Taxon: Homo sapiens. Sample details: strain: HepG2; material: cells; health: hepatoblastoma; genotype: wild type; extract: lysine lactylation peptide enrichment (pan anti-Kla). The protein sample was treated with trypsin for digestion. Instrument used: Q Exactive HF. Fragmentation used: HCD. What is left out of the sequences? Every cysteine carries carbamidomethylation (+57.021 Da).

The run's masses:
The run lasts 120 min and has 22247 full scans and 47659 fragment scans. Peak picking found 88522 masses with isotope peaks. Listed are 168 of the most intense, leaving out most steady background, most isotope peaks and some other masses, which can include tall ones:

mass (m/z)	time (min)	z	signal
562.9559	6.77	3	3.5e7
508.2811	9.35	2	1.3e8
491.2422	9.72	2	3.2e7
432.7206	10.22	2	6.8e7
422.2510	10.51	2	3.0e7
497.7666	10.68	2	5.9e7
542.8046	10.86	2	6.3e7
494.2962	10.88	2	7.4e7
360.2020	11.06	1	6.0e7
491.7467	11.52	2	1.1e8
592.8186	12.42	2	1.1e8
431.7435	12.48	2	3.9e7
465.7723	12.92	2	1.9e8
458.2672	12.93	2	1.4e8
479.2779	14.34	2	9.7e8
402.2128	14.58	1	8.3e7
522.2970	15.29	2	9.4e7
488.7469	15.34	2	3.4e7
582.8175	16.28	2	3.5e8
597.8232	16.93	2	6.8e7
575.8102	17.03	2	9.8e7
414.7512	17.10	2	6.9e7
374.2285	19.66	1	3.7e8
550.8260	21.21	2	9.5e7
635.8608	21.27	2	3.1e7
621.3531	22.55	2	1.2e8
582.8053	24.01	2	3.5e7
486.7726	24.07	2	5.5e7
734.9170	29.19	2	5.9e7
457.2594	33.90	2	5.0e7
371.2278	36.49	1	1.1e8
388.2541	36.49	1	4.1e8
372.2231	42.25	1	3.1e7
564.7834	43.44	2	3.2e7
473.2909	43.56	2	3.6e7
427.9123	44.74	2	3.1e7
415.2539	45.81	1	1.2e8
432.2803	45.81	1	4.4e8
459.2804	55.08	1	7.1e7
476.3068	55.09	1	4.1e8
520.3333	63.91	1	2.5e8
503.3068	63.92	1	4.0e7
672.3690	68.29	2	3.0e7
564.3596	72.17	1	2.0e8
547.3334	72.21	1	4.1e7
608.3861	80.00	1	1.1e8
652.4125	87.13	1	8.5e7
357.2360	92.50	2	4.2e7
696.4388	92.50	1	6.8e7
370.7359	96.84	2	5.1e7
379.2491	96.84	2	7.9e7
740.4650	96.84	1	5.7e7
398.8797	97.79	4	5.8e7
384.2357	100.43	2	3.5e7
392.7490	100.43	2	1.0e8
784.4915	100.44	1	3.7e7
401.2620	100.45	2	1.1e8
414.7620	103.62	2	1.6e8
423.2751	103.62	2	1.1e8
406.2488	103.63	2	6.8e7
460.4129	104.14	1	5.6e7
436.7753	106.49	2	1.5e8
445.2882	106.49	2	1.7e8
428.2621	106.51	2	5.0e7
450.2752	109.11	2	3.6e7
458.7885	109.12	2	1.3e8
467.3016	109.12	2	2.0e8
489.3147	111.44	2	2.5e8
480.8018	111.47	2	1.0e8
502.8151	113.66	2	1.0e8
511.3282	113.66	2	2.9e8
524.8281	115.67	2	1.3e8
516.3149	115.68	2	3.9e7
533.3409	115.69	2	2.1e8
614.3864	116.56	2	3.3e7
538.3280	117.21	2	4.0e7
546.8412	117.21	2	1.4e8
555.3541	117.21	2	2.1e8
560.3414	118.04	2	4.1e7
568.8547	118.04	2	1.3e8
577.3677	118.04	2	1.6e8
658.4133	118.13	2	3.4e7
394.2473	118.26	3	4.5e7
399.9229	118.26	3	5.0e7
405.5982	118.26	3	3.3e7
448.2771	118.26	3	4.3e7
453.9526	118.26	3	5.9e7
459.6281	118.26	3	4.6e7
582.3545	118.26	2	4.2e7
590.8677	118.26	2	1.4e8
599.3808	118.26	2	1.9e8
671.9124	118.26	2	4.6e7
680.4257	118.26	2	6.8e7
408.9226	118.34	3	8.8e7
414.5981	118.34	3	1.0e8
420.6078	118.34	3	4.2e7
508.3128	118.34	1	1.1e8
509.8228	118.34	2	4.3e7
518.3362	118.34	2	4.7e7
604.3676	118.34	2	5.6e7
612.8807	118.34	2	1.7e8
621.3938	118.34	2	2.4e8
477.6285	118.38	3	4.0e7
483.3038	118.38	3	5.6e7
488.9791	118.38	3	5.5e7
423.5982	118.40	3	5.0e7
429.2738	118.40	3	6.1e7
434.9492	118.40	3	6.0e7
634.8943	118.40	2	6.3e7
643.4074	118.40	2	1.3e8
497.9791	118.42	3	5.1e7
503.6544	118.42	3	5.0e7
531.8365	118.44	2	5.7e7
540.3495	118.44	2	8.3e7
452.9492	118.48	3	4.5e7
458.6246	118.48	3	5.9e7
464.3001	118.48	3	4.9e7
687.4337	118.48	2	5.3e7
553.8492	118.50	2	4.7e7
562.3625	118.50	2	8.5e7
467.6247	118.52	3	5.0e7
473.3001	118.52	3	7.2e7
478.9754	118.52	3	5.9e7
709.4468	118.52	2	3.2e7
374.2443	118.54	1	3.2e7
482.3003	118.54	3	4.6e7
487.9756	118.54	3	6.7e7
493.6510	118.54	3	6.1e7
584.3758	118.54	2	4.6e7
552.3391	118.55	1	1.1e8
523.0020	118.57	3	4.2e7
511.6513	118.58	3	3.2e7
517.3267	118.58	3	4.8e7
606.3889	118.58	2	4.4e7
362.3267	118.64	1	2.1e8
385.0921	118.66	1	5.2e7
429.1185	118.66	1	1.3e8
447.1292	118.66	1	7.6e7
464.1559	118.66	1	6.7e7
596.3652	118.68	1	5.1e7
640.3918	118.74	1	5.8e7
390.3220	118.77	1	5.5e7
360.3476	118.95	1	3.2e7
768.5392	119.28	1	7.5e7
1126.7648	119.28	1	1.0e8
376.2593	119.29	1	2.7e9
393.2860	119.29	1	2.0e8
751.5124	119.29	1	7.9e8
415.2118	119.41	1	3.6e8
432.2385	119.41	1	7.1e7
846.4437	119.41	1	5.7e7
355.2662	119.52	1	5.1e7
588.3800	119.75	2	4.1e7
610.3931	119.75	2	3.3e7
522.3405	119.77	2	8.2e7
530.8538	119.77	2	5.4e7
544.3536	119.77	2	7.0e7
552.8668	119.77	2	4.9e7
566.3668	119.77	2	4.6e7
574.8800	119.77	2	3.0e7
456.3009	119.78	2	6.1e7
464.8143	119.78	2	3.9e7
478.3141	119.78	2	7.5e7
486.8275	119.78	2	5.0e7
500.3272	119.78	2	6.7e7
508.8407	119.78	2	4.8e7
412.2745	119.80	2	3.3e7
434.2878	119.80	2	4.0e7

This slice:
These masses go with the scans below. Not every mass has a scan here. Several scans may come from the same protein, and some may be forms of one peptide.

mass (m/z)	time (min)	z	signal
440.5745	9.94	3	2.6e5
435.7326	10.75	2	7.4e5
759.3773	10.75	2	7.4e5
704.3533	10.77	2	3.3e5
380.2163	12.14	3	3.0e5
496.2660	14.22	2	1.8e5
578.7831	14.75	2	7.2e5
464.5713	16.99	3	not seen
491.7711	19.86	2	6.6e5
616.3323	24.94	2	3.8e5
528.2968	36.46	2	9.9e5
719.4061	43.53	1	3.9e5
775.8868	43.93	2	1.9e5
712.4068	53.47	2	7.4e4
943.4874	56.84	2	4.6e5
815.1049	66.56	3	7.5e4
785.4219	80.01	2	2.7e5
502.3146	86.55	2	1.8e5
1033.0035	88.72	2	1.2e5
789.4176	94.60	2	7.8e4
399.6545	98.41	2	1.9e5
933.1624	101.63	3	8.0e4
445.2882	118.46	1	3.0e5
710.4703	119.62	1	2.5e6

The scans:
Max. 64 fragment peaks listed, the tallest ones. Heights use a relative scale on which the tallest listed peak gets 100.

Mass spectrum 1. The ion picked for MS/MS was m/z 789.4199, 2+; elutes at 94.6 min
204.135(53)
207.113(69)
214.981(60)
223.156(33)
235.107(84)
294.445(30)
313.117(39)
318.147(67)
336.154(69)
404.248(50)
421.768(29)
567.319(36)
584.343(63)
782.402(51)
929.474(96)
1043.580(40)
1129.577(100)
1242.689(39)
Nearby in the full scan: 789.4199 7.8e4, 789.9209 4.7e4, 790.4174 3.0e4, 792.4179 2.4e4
Top hit: YATLSLFNTYK[Lactyl]GK
Confidence: probable
Source protein: Protein PRRC2C (PRRC2C, Q9Y520)
Matched peaks:
1129.577: y9
929.474: y7
235.107: b2
336.154: b3
207.113: a2
318.147: b3-H2O
204.135: y2
782.402: y6
404.248: y3
1242.689: y10
567.319: y4

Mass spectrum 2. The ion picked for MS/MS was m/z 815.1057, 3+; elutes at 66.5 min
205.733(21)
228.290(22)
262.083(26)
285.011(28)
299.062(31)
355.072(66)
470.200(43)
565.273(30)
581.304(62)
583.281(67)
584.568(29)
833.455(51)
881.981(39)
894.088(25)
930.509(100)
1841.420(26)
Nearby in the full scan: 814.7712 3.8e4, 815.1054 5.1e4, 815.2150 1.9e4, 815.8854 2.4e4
Top hit: GTSSHLPPPPK[Lactyl]LLAQQHPPPDR picked at isotope +1
Confidence: possible
Source protein: Protein PRRC2C (PRRC2C, Q9Y520), if the peptide is right
Matched peaks:
930.509: y16(2+)
583.281: b6
581.304: y5
833.455: y14(2+)
470.200: b5
881.981: y15(2+)
565.273: b6-H2O

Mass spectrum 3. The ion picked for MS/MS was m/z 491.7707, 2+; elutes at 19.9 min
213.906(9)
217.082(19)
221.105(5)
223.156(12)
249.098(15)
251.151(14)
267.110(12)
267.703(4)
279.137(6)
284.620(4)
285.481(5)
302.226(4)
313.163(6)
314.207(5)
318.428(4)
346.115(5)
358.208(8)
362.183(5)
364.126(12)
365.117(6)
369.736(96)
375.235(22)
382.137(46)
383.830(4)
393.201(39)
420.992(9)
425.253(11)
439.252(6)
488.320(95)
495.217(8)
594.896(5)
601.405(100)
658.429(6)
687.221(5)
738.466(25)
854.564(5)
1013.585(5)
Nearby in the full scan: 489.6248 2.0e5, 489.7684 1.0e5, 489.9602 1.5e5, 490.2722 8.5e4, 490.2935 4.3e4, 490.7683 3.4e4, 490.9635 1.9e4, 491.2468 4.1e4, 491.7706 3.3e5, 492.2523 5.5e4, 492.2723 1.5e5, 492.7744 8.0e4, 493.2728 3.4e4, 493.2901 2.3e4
Top hit: DEHLLK[Lactyl]R
Confidence: probable
Source protein: Importin subunit alpha-3 (KPNA4, O00629)
Matched peaks:
601.405: y4
369.736: y5(2+)
488.320: y3
382.137: b3
738.466: y5
375.235: y2
217.082: a2
249.098: int EH-H2O
251.151: int HL
267.110: int EH
223.156: int HL-CO
364.126: b3-H2O
425.253: y6-H2O(2+)
495.217: b4
358.208: y2-NH3
314.207: int LK[Lactyl]

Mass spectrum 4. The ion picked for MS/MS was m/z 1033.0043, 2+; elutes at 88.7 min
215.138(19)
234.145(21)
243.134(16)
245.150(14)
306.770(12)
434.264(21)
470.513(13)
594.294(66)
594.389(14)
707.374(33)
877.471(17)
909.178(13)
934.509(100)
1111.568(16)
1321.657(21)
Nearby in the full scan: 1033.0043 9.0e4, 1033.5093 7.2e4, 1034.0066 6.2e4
Top hit: LEGTDLDCQVGGLICK[Lactyl]SK
Confidence: possible
Source protein: Pre-mRNA-splicing factor ATP-dependent RNA helicase PRP16 (DHX38, Q92620), if the peptide is right
Matched peaks:
934.509: y8
594.294: y4
707.374: y5
234.145: y2
1321.657: y11
434.264: y3
215.138: a2
877.471: y7
243.134: b2

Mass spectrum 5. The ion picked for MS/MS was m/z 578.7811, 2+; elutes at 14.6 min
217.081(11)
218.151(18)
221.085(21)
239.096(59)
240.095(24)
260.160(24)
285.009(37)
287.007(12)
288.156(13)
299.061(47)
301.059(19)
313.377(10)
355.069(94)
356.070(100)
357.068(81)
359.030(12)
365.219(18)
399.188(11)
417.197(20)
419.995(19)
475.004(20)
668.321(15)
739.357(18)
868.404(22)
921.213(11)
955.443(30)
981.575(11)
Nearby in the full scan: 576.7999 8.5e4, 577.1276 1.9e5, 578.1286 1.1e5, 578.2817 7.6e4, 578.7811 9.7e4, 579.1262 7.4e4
Top hit: K[Lactyl]SEASSEFAK picked at isotope +1
Confidence: probable
Source protein: Pre-mRNA-splicing factor ATP-dependent RNA helicase PRP16 (DHX38, Q92620)
Matched peaks:
955.443: y9
260.160: a2
868.404: y8
417.197: b3
739.357: y7
218.151: y2
365.219: y3
668.321: y6
288.156: b2
399.188: b3-H2O

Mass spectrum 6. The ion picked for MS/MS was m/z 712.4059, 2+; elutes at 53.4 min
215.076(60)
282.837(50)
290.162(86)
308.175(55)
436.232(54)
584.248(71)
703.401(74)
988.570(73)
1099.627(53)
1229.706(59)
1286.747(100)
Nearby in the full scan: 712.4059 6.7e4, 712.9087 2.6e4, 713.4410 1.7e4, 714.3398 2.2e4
Top hit: unknown

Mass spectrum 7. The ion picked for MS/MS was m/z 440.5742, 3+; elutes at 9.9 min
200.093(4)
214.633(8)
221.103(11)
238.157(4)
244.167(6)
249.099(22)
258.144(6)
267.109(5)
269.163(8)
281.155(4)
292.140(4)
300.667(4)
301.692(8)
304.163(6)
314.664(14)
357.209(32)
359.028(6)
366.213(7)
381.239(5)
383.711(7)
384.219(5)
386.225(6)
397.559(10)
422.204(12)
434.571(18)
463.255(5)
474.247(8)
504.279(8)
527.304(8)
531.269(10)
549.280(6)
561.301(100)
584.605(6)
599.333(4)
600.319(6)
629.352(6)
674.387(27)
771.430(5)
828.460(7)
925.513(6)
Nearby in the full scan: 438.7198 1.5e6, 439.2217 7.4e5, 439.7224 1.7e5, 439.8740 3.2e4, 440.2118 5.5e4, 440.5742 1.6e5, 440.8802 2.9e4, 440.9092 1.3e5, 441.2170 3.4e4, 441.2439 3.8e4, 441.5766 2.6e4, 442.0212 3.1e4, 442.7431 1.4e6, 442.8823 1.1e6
Top hit: EHKPGPIGK[Lactyl]ER
Confidence: probable
Source protein: Protein PRRC2C (PRRC2C, Q9Y520)
Matched peaks:
561.301: y4
674.387: y5
249.099: b2-H2O
434.571: parent-H2O(3+)
314.664: b6-H2O(2+)
531.269: b5-H2O
397.559: y10(3+)
474.247: b4-H2O
504.279: y3
527.304: y9(2+)
828.460: y7
925.513: y8
304.163: y2
258.144: int GK[Lactyl]
549.280: b5
386.225: y6(2+)
267.109: b2
463.255: y8(2+)
771.430: y6
281.155: y4(2+)

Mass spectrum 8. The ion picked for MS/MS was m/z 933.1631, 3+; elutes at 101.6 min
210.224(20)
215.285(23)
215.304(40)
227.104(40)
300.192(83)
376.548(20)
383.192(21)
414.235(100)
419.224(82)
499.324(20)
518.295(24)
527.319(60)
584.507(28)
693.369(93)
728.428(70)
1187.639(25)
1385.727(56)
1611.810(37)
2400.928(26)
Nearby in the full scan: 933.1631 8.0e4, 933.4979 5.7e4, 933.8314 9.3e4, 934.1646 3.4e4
Top hit: VK[Lactyl]NIPSIFNTPEPTTTQEPLVGSQK
Confidence: possible
Source protein: HMG box transcription factor BBX (BBX, Q8WY36), if the peptide is right
Matched peaks:
414.235: b3
693.369: y13(2+)
300.192: b2
419.224: y4
728.428: y7
527.319: b4
1385.727: y13
227.104: int PE
1611.810: y15
1187.639: y11
518.295: y5
499.324: a4

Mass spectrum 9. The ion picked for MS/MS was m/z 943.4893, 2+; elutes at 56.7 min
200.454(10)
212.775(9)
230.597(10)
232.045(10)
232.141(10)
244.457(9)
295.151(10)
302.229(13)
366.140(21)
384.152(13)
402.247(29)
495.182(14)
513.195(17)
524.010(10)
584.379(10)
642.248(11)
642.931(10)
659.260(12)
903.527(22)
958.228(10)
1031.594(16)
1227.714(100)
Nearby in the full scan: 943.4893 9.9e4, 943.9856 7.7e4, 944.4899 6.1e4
Top hit: EGNTEQPVQTSK[Lactyl]IGLGR
Confidence: possible
Source protein: Isoform 2 of REST corepressor 3 (RCOR3, Q9P2K3-2) (or a close relative), if the peptide is right
Matched peaks:
1227.714: y11
402.247: y4
903.527: y8
513.195: b5-H2O
1031.594: y9
384.152: b4-H2O
659.260: b6
642.248: b6-NH3
232.141: y2

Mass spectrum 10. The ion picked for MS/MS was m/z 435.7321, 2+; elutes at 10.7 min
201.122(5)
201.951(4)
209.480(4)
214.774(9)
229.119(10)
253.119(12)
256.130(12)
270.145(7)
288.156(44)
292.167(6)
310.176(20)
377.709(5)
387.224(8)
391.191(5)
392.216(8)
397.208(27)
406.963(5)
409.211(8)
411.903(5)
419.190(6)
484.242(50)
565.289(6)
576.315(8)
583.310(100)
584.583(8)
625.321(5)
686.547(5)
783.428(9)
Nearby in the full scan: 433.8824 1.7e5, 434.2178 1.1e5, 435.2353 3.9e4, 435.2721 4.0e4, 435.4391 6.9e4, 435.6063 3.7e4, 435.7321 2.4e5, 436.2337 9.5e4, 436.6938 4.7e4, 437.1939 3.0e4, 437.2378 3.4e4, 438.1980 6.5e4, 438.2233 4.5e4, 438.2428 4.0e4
Top hit: SK[Lactyl]VSSYK
Confidence: probable
Source protein: Pre-mRNA-splicing factor ATP-dependent RNA helicase PRP16 (DHX38, Q92620)
Matched peaks:
583.310: y5
484.242: y4
288.156: b2
397.208: y3
310.176: y2
229.119: b4-NH3(2+)
783.428: y6
392.216: y6(2+)
387.224: b3
270.145: b2-H2O
292.167: y2-H2O

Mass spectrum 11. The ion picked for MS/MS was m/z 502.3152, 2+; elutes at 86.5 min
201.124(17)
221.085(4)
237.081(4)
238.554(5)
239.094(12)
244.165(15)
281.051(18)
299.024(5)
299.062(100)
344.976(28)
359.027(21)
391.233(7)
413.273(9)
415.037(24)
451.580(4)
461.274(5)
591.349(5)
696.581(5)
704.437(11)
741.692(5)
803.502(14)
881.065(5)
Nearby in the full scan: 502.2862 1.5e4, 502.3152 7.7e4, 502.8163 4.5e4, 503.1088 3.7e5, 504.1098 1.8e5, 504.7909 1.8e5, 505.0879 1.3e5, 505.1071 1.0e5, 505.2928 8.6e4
Top hit: SLVLK[Lactyl]FPK
Confidence: likely
Source protein: Transcription initiation factor TFIID subunit 1-like (TAF1L, Q8IZX4) (or a close relative), if the peptide is right
Matched peaks:
201.124: b2
244.165: y2
803.502: y6
704.437: y5
413.273: b4
391.233: y3
591.349: y4
461.274: int LK[Lactyl]F

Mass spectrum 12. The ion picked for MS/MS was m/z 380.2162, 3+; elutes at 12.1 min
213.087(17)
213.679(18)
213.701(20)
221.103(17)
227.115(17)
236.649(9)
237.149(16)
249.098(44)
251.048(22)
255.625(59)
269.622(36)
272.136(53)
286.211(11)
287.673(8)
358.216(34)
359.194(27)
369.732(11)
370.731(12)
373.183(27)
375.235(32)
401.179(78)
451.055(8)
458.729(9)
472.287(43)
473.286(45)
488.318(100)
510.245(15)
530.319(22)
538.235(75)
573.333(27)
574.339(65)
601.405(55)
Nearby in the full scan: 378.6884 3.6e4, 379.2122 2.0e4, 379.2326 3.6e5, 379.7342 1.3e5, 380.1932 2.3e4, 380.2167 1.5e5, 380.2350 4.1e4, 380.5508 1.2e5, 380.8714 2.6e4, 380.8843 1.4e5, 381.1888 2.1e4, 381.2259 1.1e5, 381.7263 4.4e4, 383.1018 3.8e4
Compared with scan 3, the neutral mass is about 156.10 Da heavier. Recurring here: scan 3's y2, y3, y4 and y5(2+). Shifted by that mass: that scan's b3 to 538.235 (b4 here).
Top hit: RDEHLLK[Lactyl]R
Confidence: probable
Source protein: Importin subunit alpha-3 (KPNA4, O00629)
Matched peaks:
488.318: y3
401.179: b3
538.235: b4
601.405: y4
272.136: b2
269.622: b4(2+)
375.235: y2
373.183: a3
510.245: a4
369.732: y5(2+)

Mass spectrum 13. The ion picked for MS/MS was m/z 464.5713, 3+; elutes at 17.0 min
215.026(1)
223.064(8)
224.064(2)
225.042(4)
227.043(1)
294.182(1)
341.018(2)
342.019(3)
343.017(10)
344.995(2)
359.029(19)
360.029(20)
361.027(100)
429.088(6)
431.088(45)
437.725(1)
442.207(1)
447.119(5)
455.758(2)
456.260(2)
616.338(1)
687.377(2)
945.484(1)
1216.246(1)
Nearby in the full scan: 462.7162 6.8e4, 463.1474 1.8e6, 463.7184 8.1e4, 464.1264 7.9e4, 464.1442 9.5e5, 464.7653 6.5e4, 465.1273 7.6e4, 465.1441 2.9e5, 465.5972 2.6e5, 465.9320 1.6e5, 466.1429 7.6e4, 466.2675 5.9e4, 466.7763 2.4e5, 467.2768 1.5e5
Top hit: SK[Lactyl]SAASEQHVFK picked at isotope +1
Confidence: possible
Source protein: Pre-mRNA-splicing factor ATP-dependent RNA helicase PRP16 (DHX38, Q92620), if the peptide is right
Matched peaks:
294.182: y2
945.484: y8
437.725: y7(2+)

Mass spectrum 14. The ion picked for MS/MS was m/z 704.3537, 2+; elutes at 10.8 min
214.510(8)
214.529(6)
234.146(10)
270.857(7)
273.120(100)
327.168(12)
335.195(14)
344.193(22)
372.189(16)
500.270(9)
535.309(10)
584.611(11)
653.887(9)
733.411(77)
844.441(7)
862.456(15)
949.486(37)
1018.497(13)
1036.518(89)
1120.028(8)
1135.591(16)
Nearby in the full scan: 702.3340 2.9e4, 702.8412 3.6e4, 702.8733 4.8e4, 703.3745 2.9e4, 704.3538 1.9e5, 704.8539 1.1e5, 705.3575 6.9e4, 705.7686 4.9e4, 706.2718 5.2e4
Top hit: TGNVSSEPTK[Lactyl]TSK
Confidence: probable
Source protein: HMG box transcription factor BBX (BBX, Q8WY36)
Matched peaks:
273.120: b3
1036.518: y9
733.411: y6
949.486: y8
344.193: a4
1135.591: y10
372.189: b4
862.456: y7
335.195: y3
535.309: y4
234.146: y2
500.270: int PTK[Lactyl]T
844.441: y7-H2O

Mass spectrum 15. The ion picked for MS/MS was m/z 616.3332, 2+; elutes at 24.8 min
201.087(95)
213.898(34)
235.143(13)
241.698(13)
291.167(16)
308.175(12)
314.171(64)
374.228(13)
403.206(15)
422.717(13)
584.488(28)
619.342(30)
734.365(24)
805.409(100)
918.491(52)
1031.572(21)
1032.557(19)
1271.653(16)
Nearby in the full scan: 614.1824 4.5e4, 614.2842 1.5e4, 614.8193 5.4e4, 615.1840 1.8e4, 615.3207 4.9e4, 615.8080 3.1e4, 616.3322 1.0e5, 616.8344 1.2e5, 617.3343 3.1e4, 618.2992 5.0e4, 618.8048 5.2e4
Top hit: AEIIADK[Lactyl]QSGK
Confidence: probable
Source protein: Heterogeneous nuclear ribonucleoprotein A0 (HNRNPA0, Q13151)
Matched peaks:
805.409: y7
201.087: b2
314.171: b3
918.491: y8
619.342: y5
734.365: y6
1031.572: y9
291.167: y3
403.206: y7(2+)

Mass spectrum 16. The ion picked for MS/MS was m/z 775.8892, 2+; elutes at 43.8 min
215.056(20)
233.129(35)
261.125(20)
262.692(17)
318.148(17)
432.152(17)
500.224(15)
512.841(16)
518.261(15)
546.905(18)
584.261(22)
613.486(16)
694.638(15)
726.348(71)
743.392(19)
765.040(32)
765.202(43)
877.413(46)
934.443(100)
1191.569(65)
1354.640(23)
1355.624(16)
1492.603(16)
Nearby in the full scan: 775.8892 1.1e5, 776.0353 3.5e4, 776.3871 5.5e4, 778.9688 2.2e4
Top hit: VPYGK[Lactyl]GPSFNQER
Confidence: possible
Source protein: Protein PRRC2C (PRRC2C, Q9Y520), if the peptide is right
Matched peaks:
934.443: y8
726.348: y12(2+)
1191.569: y10
877.413: y7
233.129: int PY-CO
1354.640: y11
261.125: int PY
518.261: int PYGK[Lactyl]

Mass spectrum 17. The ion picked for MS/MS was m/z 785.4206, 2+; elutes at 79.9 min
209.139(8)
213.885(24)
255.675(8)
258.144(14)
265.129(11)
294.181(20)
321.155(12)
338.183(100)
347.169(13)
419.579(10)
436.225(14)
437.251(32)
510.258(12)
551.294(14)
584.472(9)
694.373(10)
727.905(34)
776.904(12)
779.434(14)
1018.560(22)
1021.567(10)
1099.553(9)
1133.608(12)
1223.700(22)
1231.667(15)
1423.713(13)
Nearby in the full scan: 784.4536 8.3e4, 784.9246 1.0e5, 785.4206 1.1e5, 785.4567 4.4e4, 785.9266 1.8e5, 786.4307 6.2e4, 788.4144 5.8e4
Top hit: K[Lactyl]HVNPVQALSEFK picked at isotope +1
Confidence: likely
Other possibilities: K[Lactyl]HVN[Deamidated]PVQALSEFK, unlikely
The 1 Da shift has two readings: isotope or deamidation.
Source protein: Catenin alpha-1 (CTNNA1, P35221)
Matched peaks, assuming the first:
338.183: b2
437.251: b3
1018.560: y9
294.181: y2
1231.667: y11
551.294: b4
510.258: y4
321.155: b2-NH3
694.373: y6

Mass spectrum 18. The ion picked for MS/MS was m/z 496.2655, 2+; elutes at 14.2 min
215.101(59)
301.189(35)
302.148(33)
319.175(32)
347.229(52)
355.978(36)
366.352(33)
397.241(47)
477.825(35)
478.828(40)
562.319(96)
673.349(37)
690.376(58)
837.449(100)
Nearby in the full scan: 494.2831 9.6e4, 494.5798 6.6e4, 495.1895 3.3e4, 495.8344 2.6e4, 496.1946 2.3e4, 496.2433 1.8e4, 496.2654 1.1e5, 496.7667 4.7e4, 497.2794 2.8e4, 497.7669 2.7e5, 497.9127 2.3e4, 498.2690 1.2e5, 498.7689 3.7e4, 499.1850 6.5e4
Top hit: GPFQSQK[Lactyl]K
Confidence: likely
Other possibilities: GPFQSQKK[Lactyl], unlikely
The peaks do not settle the modification site.
Source protein: HMG box transcription factor BBX (BBX, Q8WY36)
Matched peaks, assuming the first:
837.449: y6
562.319: y4
690.376: y5
347.229: y2
673.349: y5-NH3
302.148: b3

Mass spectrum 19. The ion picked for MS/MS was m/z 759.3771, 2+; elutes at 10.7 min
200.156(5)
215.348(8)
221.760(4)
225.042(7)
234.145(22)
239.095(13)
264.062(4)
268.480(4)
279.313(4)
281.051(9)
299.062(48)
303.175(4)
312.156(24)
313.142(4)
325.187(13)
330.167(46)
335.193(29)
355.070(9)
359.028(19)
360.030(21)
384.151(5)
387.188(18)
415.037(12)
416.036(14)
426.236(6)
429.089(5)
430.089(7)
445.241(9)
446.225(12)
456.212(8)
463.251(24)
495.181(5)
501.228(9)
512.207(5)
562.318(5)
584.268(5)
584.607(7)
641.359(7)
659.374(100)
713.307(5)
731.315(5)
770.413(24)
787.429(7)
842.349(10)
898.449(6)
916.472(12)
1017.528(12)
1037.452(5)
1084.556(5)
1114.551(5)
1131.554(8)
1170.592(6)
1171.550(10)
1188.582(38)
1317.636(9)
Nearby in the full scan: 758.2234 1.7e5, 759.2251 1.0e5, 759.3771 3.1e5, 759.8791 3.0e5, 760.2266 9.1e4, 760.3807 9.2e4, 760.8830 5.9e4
Top hit: K[Lactyl]EGNTEQPVQTSK
Confidence: probable
Source protein: Isoform 2 of REST corepressor 3 (RCOR3, Q9P2K3-2) (or a close relative)
Matched peaks:
659.374: y6
330.167: b2
1188.582: y11
335.193: y3
463.251: y4
312.156: b2-H2O
770.413: y7-NH3
234.145: y2
387.188: b3
325.187: int QPV
1017.528: y9
916.472: y8
446.225: y4-NH3
842.349: b7-NH3
1171.550: y11-NH3
445.241: y4-H2O
1317.636: y12
501.228: b4
1131.554: y10
456.212: int TEQP
787.429: y7
641.359: y6-H2O
1170.592: y11-H2O
898.449: y8-H2O
426.236: int PVQT
562.318: y5
584.268: b5-H2O
731.315: b6
1114.551: y10-NH3
713.307: b6-H2O
313.142: b2-NH3

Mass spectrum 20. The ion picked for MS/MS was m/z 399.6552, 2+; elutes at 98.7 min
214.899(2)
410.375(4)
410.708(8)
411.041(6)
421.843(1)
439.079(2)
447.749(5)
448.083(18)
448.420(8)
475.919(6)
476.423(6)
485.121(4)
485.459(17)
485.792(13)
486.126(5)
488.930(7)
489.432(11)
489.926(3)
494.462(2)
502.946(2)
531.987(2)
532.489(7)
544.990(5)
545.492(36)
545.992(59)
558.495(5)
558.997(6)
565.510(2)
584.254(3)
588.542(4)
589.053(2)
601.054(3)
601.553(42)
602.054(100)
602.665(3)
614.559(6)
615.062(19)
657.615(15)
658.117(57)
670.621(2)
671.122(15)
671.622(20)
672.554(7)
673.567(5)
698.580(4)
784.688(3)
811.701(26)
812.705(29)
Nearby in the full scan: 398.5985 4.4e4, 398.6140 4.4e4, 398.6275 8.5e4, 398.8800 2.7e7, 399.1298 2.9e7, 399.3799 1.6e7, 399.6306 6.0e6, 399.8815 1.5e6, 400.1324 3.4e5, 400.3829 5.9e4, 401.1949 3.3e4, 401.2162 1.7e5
Top hit: no peptide assigned

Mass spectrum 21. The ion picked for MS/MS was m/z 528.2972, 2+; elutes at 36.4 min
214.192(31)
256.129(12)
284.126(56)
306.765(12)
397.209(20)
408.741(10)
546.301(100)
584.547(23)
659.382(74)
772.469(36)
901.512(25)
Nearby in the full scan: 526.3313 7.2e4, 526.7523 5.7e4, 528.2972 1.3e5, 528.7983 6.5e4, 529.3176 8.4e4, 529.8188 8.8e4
Top hit: GPELLGK[Lactyl]NR
Confidence: probable
Source protein: Isoform 2 of REST corepressor 3 (RCOR3, Q9P2K3-2) (or a close relative)
Matched peaks:
546.301: y4
659.382: y5
284.126: b3
772.469: y6
901.512: y7
397.209: b4
256.129: a3

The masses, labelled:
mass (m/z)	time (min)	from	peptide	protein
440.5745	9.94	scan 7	EHKPGPIGK[Lactyl]ER	PRRC2C
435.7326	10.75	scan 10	SK[Lactyl]VSSYK	DHX38
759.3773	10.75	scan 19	K[Lactyl]EGNTEQPVQTSK	RCOR3 (or a close relative)
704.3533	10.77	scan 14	TGNVSSEPTK[Lactyl]TSK	BBX
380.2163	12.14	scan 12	RDEHLLK[Lactyl]R	KPNA4
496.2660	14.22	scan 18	GPFQSQK[Lactyl]K (site uncertain)	BBX
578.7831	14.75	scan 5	K[Lactyl]SEASSEFAK picked at isotope +1	DHX38
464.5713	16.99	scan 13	SK[Lactyl]SAASEQHVFK picked at isotope +1 (only a guess)	DHX38, if the peptide is right
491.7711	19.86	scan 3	DEHLLK[Lactyl]R	KPNA4
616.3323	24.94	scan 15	AEIIADK[Lactyl]QSGK	HNRNPA0
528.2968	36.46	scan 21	GPELLGK[Lactyl]NR	RCOR3 (or a close relative)
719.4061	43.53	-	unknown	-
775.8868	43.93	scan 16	VPYGK[Lactyl]GPSFNQER (only a guess)	PRRC2C, if the peptide is right
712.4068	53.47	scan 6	unknown	-
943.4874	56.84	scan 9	EGNTEQPVQTSK[Lactyl]IGLGR (only a guess)	RCOR3 (or a close relative), if the peptide is right
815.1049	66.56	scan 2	GTSSHLPPPPK[Lactyl]LLAQQHPPPDR picked at isotope +1 (only a guess)	PRRC2C, if the peptide is right
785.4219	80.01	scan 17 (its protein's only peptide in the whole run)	K[Lactyl]HVNPVQALSEFK picked at isotope +1 (uncertain)	CTNNA1 (rests on one peptide)
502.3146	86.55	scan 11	SLVLK[Lactyl]FPK (uncertain)	TAF1L (or a close relative), if the peptide is right
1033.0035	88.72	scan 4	LEGTDLDCQVGGLICK[Lactyl]SK (only a guess)	DHX38, if the peptide is right
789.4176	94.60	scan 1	YATLSLFNTYK[Lactyl]GK	PRRC2C
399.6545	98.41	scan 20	unknown	-
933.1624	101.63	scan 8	VK[Lactyl]NIPSIFNTPEPTTTQEPLVGSQK (only a guess)	BBX, if the peptide is right
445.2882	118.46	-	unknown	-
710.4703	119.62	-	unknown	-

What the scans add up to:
- Scans 1 and 7: 2 peptides of Protein PRRC2C (PRRC2C, Q9Y520). These scans cover residues 17-29 and 2111-2121 of its 2896 residues. Scans 2 and 16 may belong here too.
- Scans 3 and 12: 2 peptides of Importin subunit alpha-3 (KPNA4, O00629). These scans cover residues 41-48 of its 521 residues.
- Scans 5 and 10: 2 peptides of Pre-mRNA-splicing factor ATP-dependent RNA helicase PRP16 (DHX38, Q92620). These scans cover residues 74-80 and 512-521 of its 1227 residues. Scans 4 and 13 may belong here too.
- Scans 14 and 18: 2 peptides of HMG box transcription factor BBX (BBX, Q8WY36). These scans cover residues 722-742 of its 941 residues. Scan 8 may belong here too.
- Scans 19 and 21: 2 peptides of Isoform 2 of REST corepressor 3 (RCOR3, Q9P2K3-2). These scans cover residues 8-16 and 239-251 of its 436 residues. Each could also come from a close relative. Scan 9 may belong here too.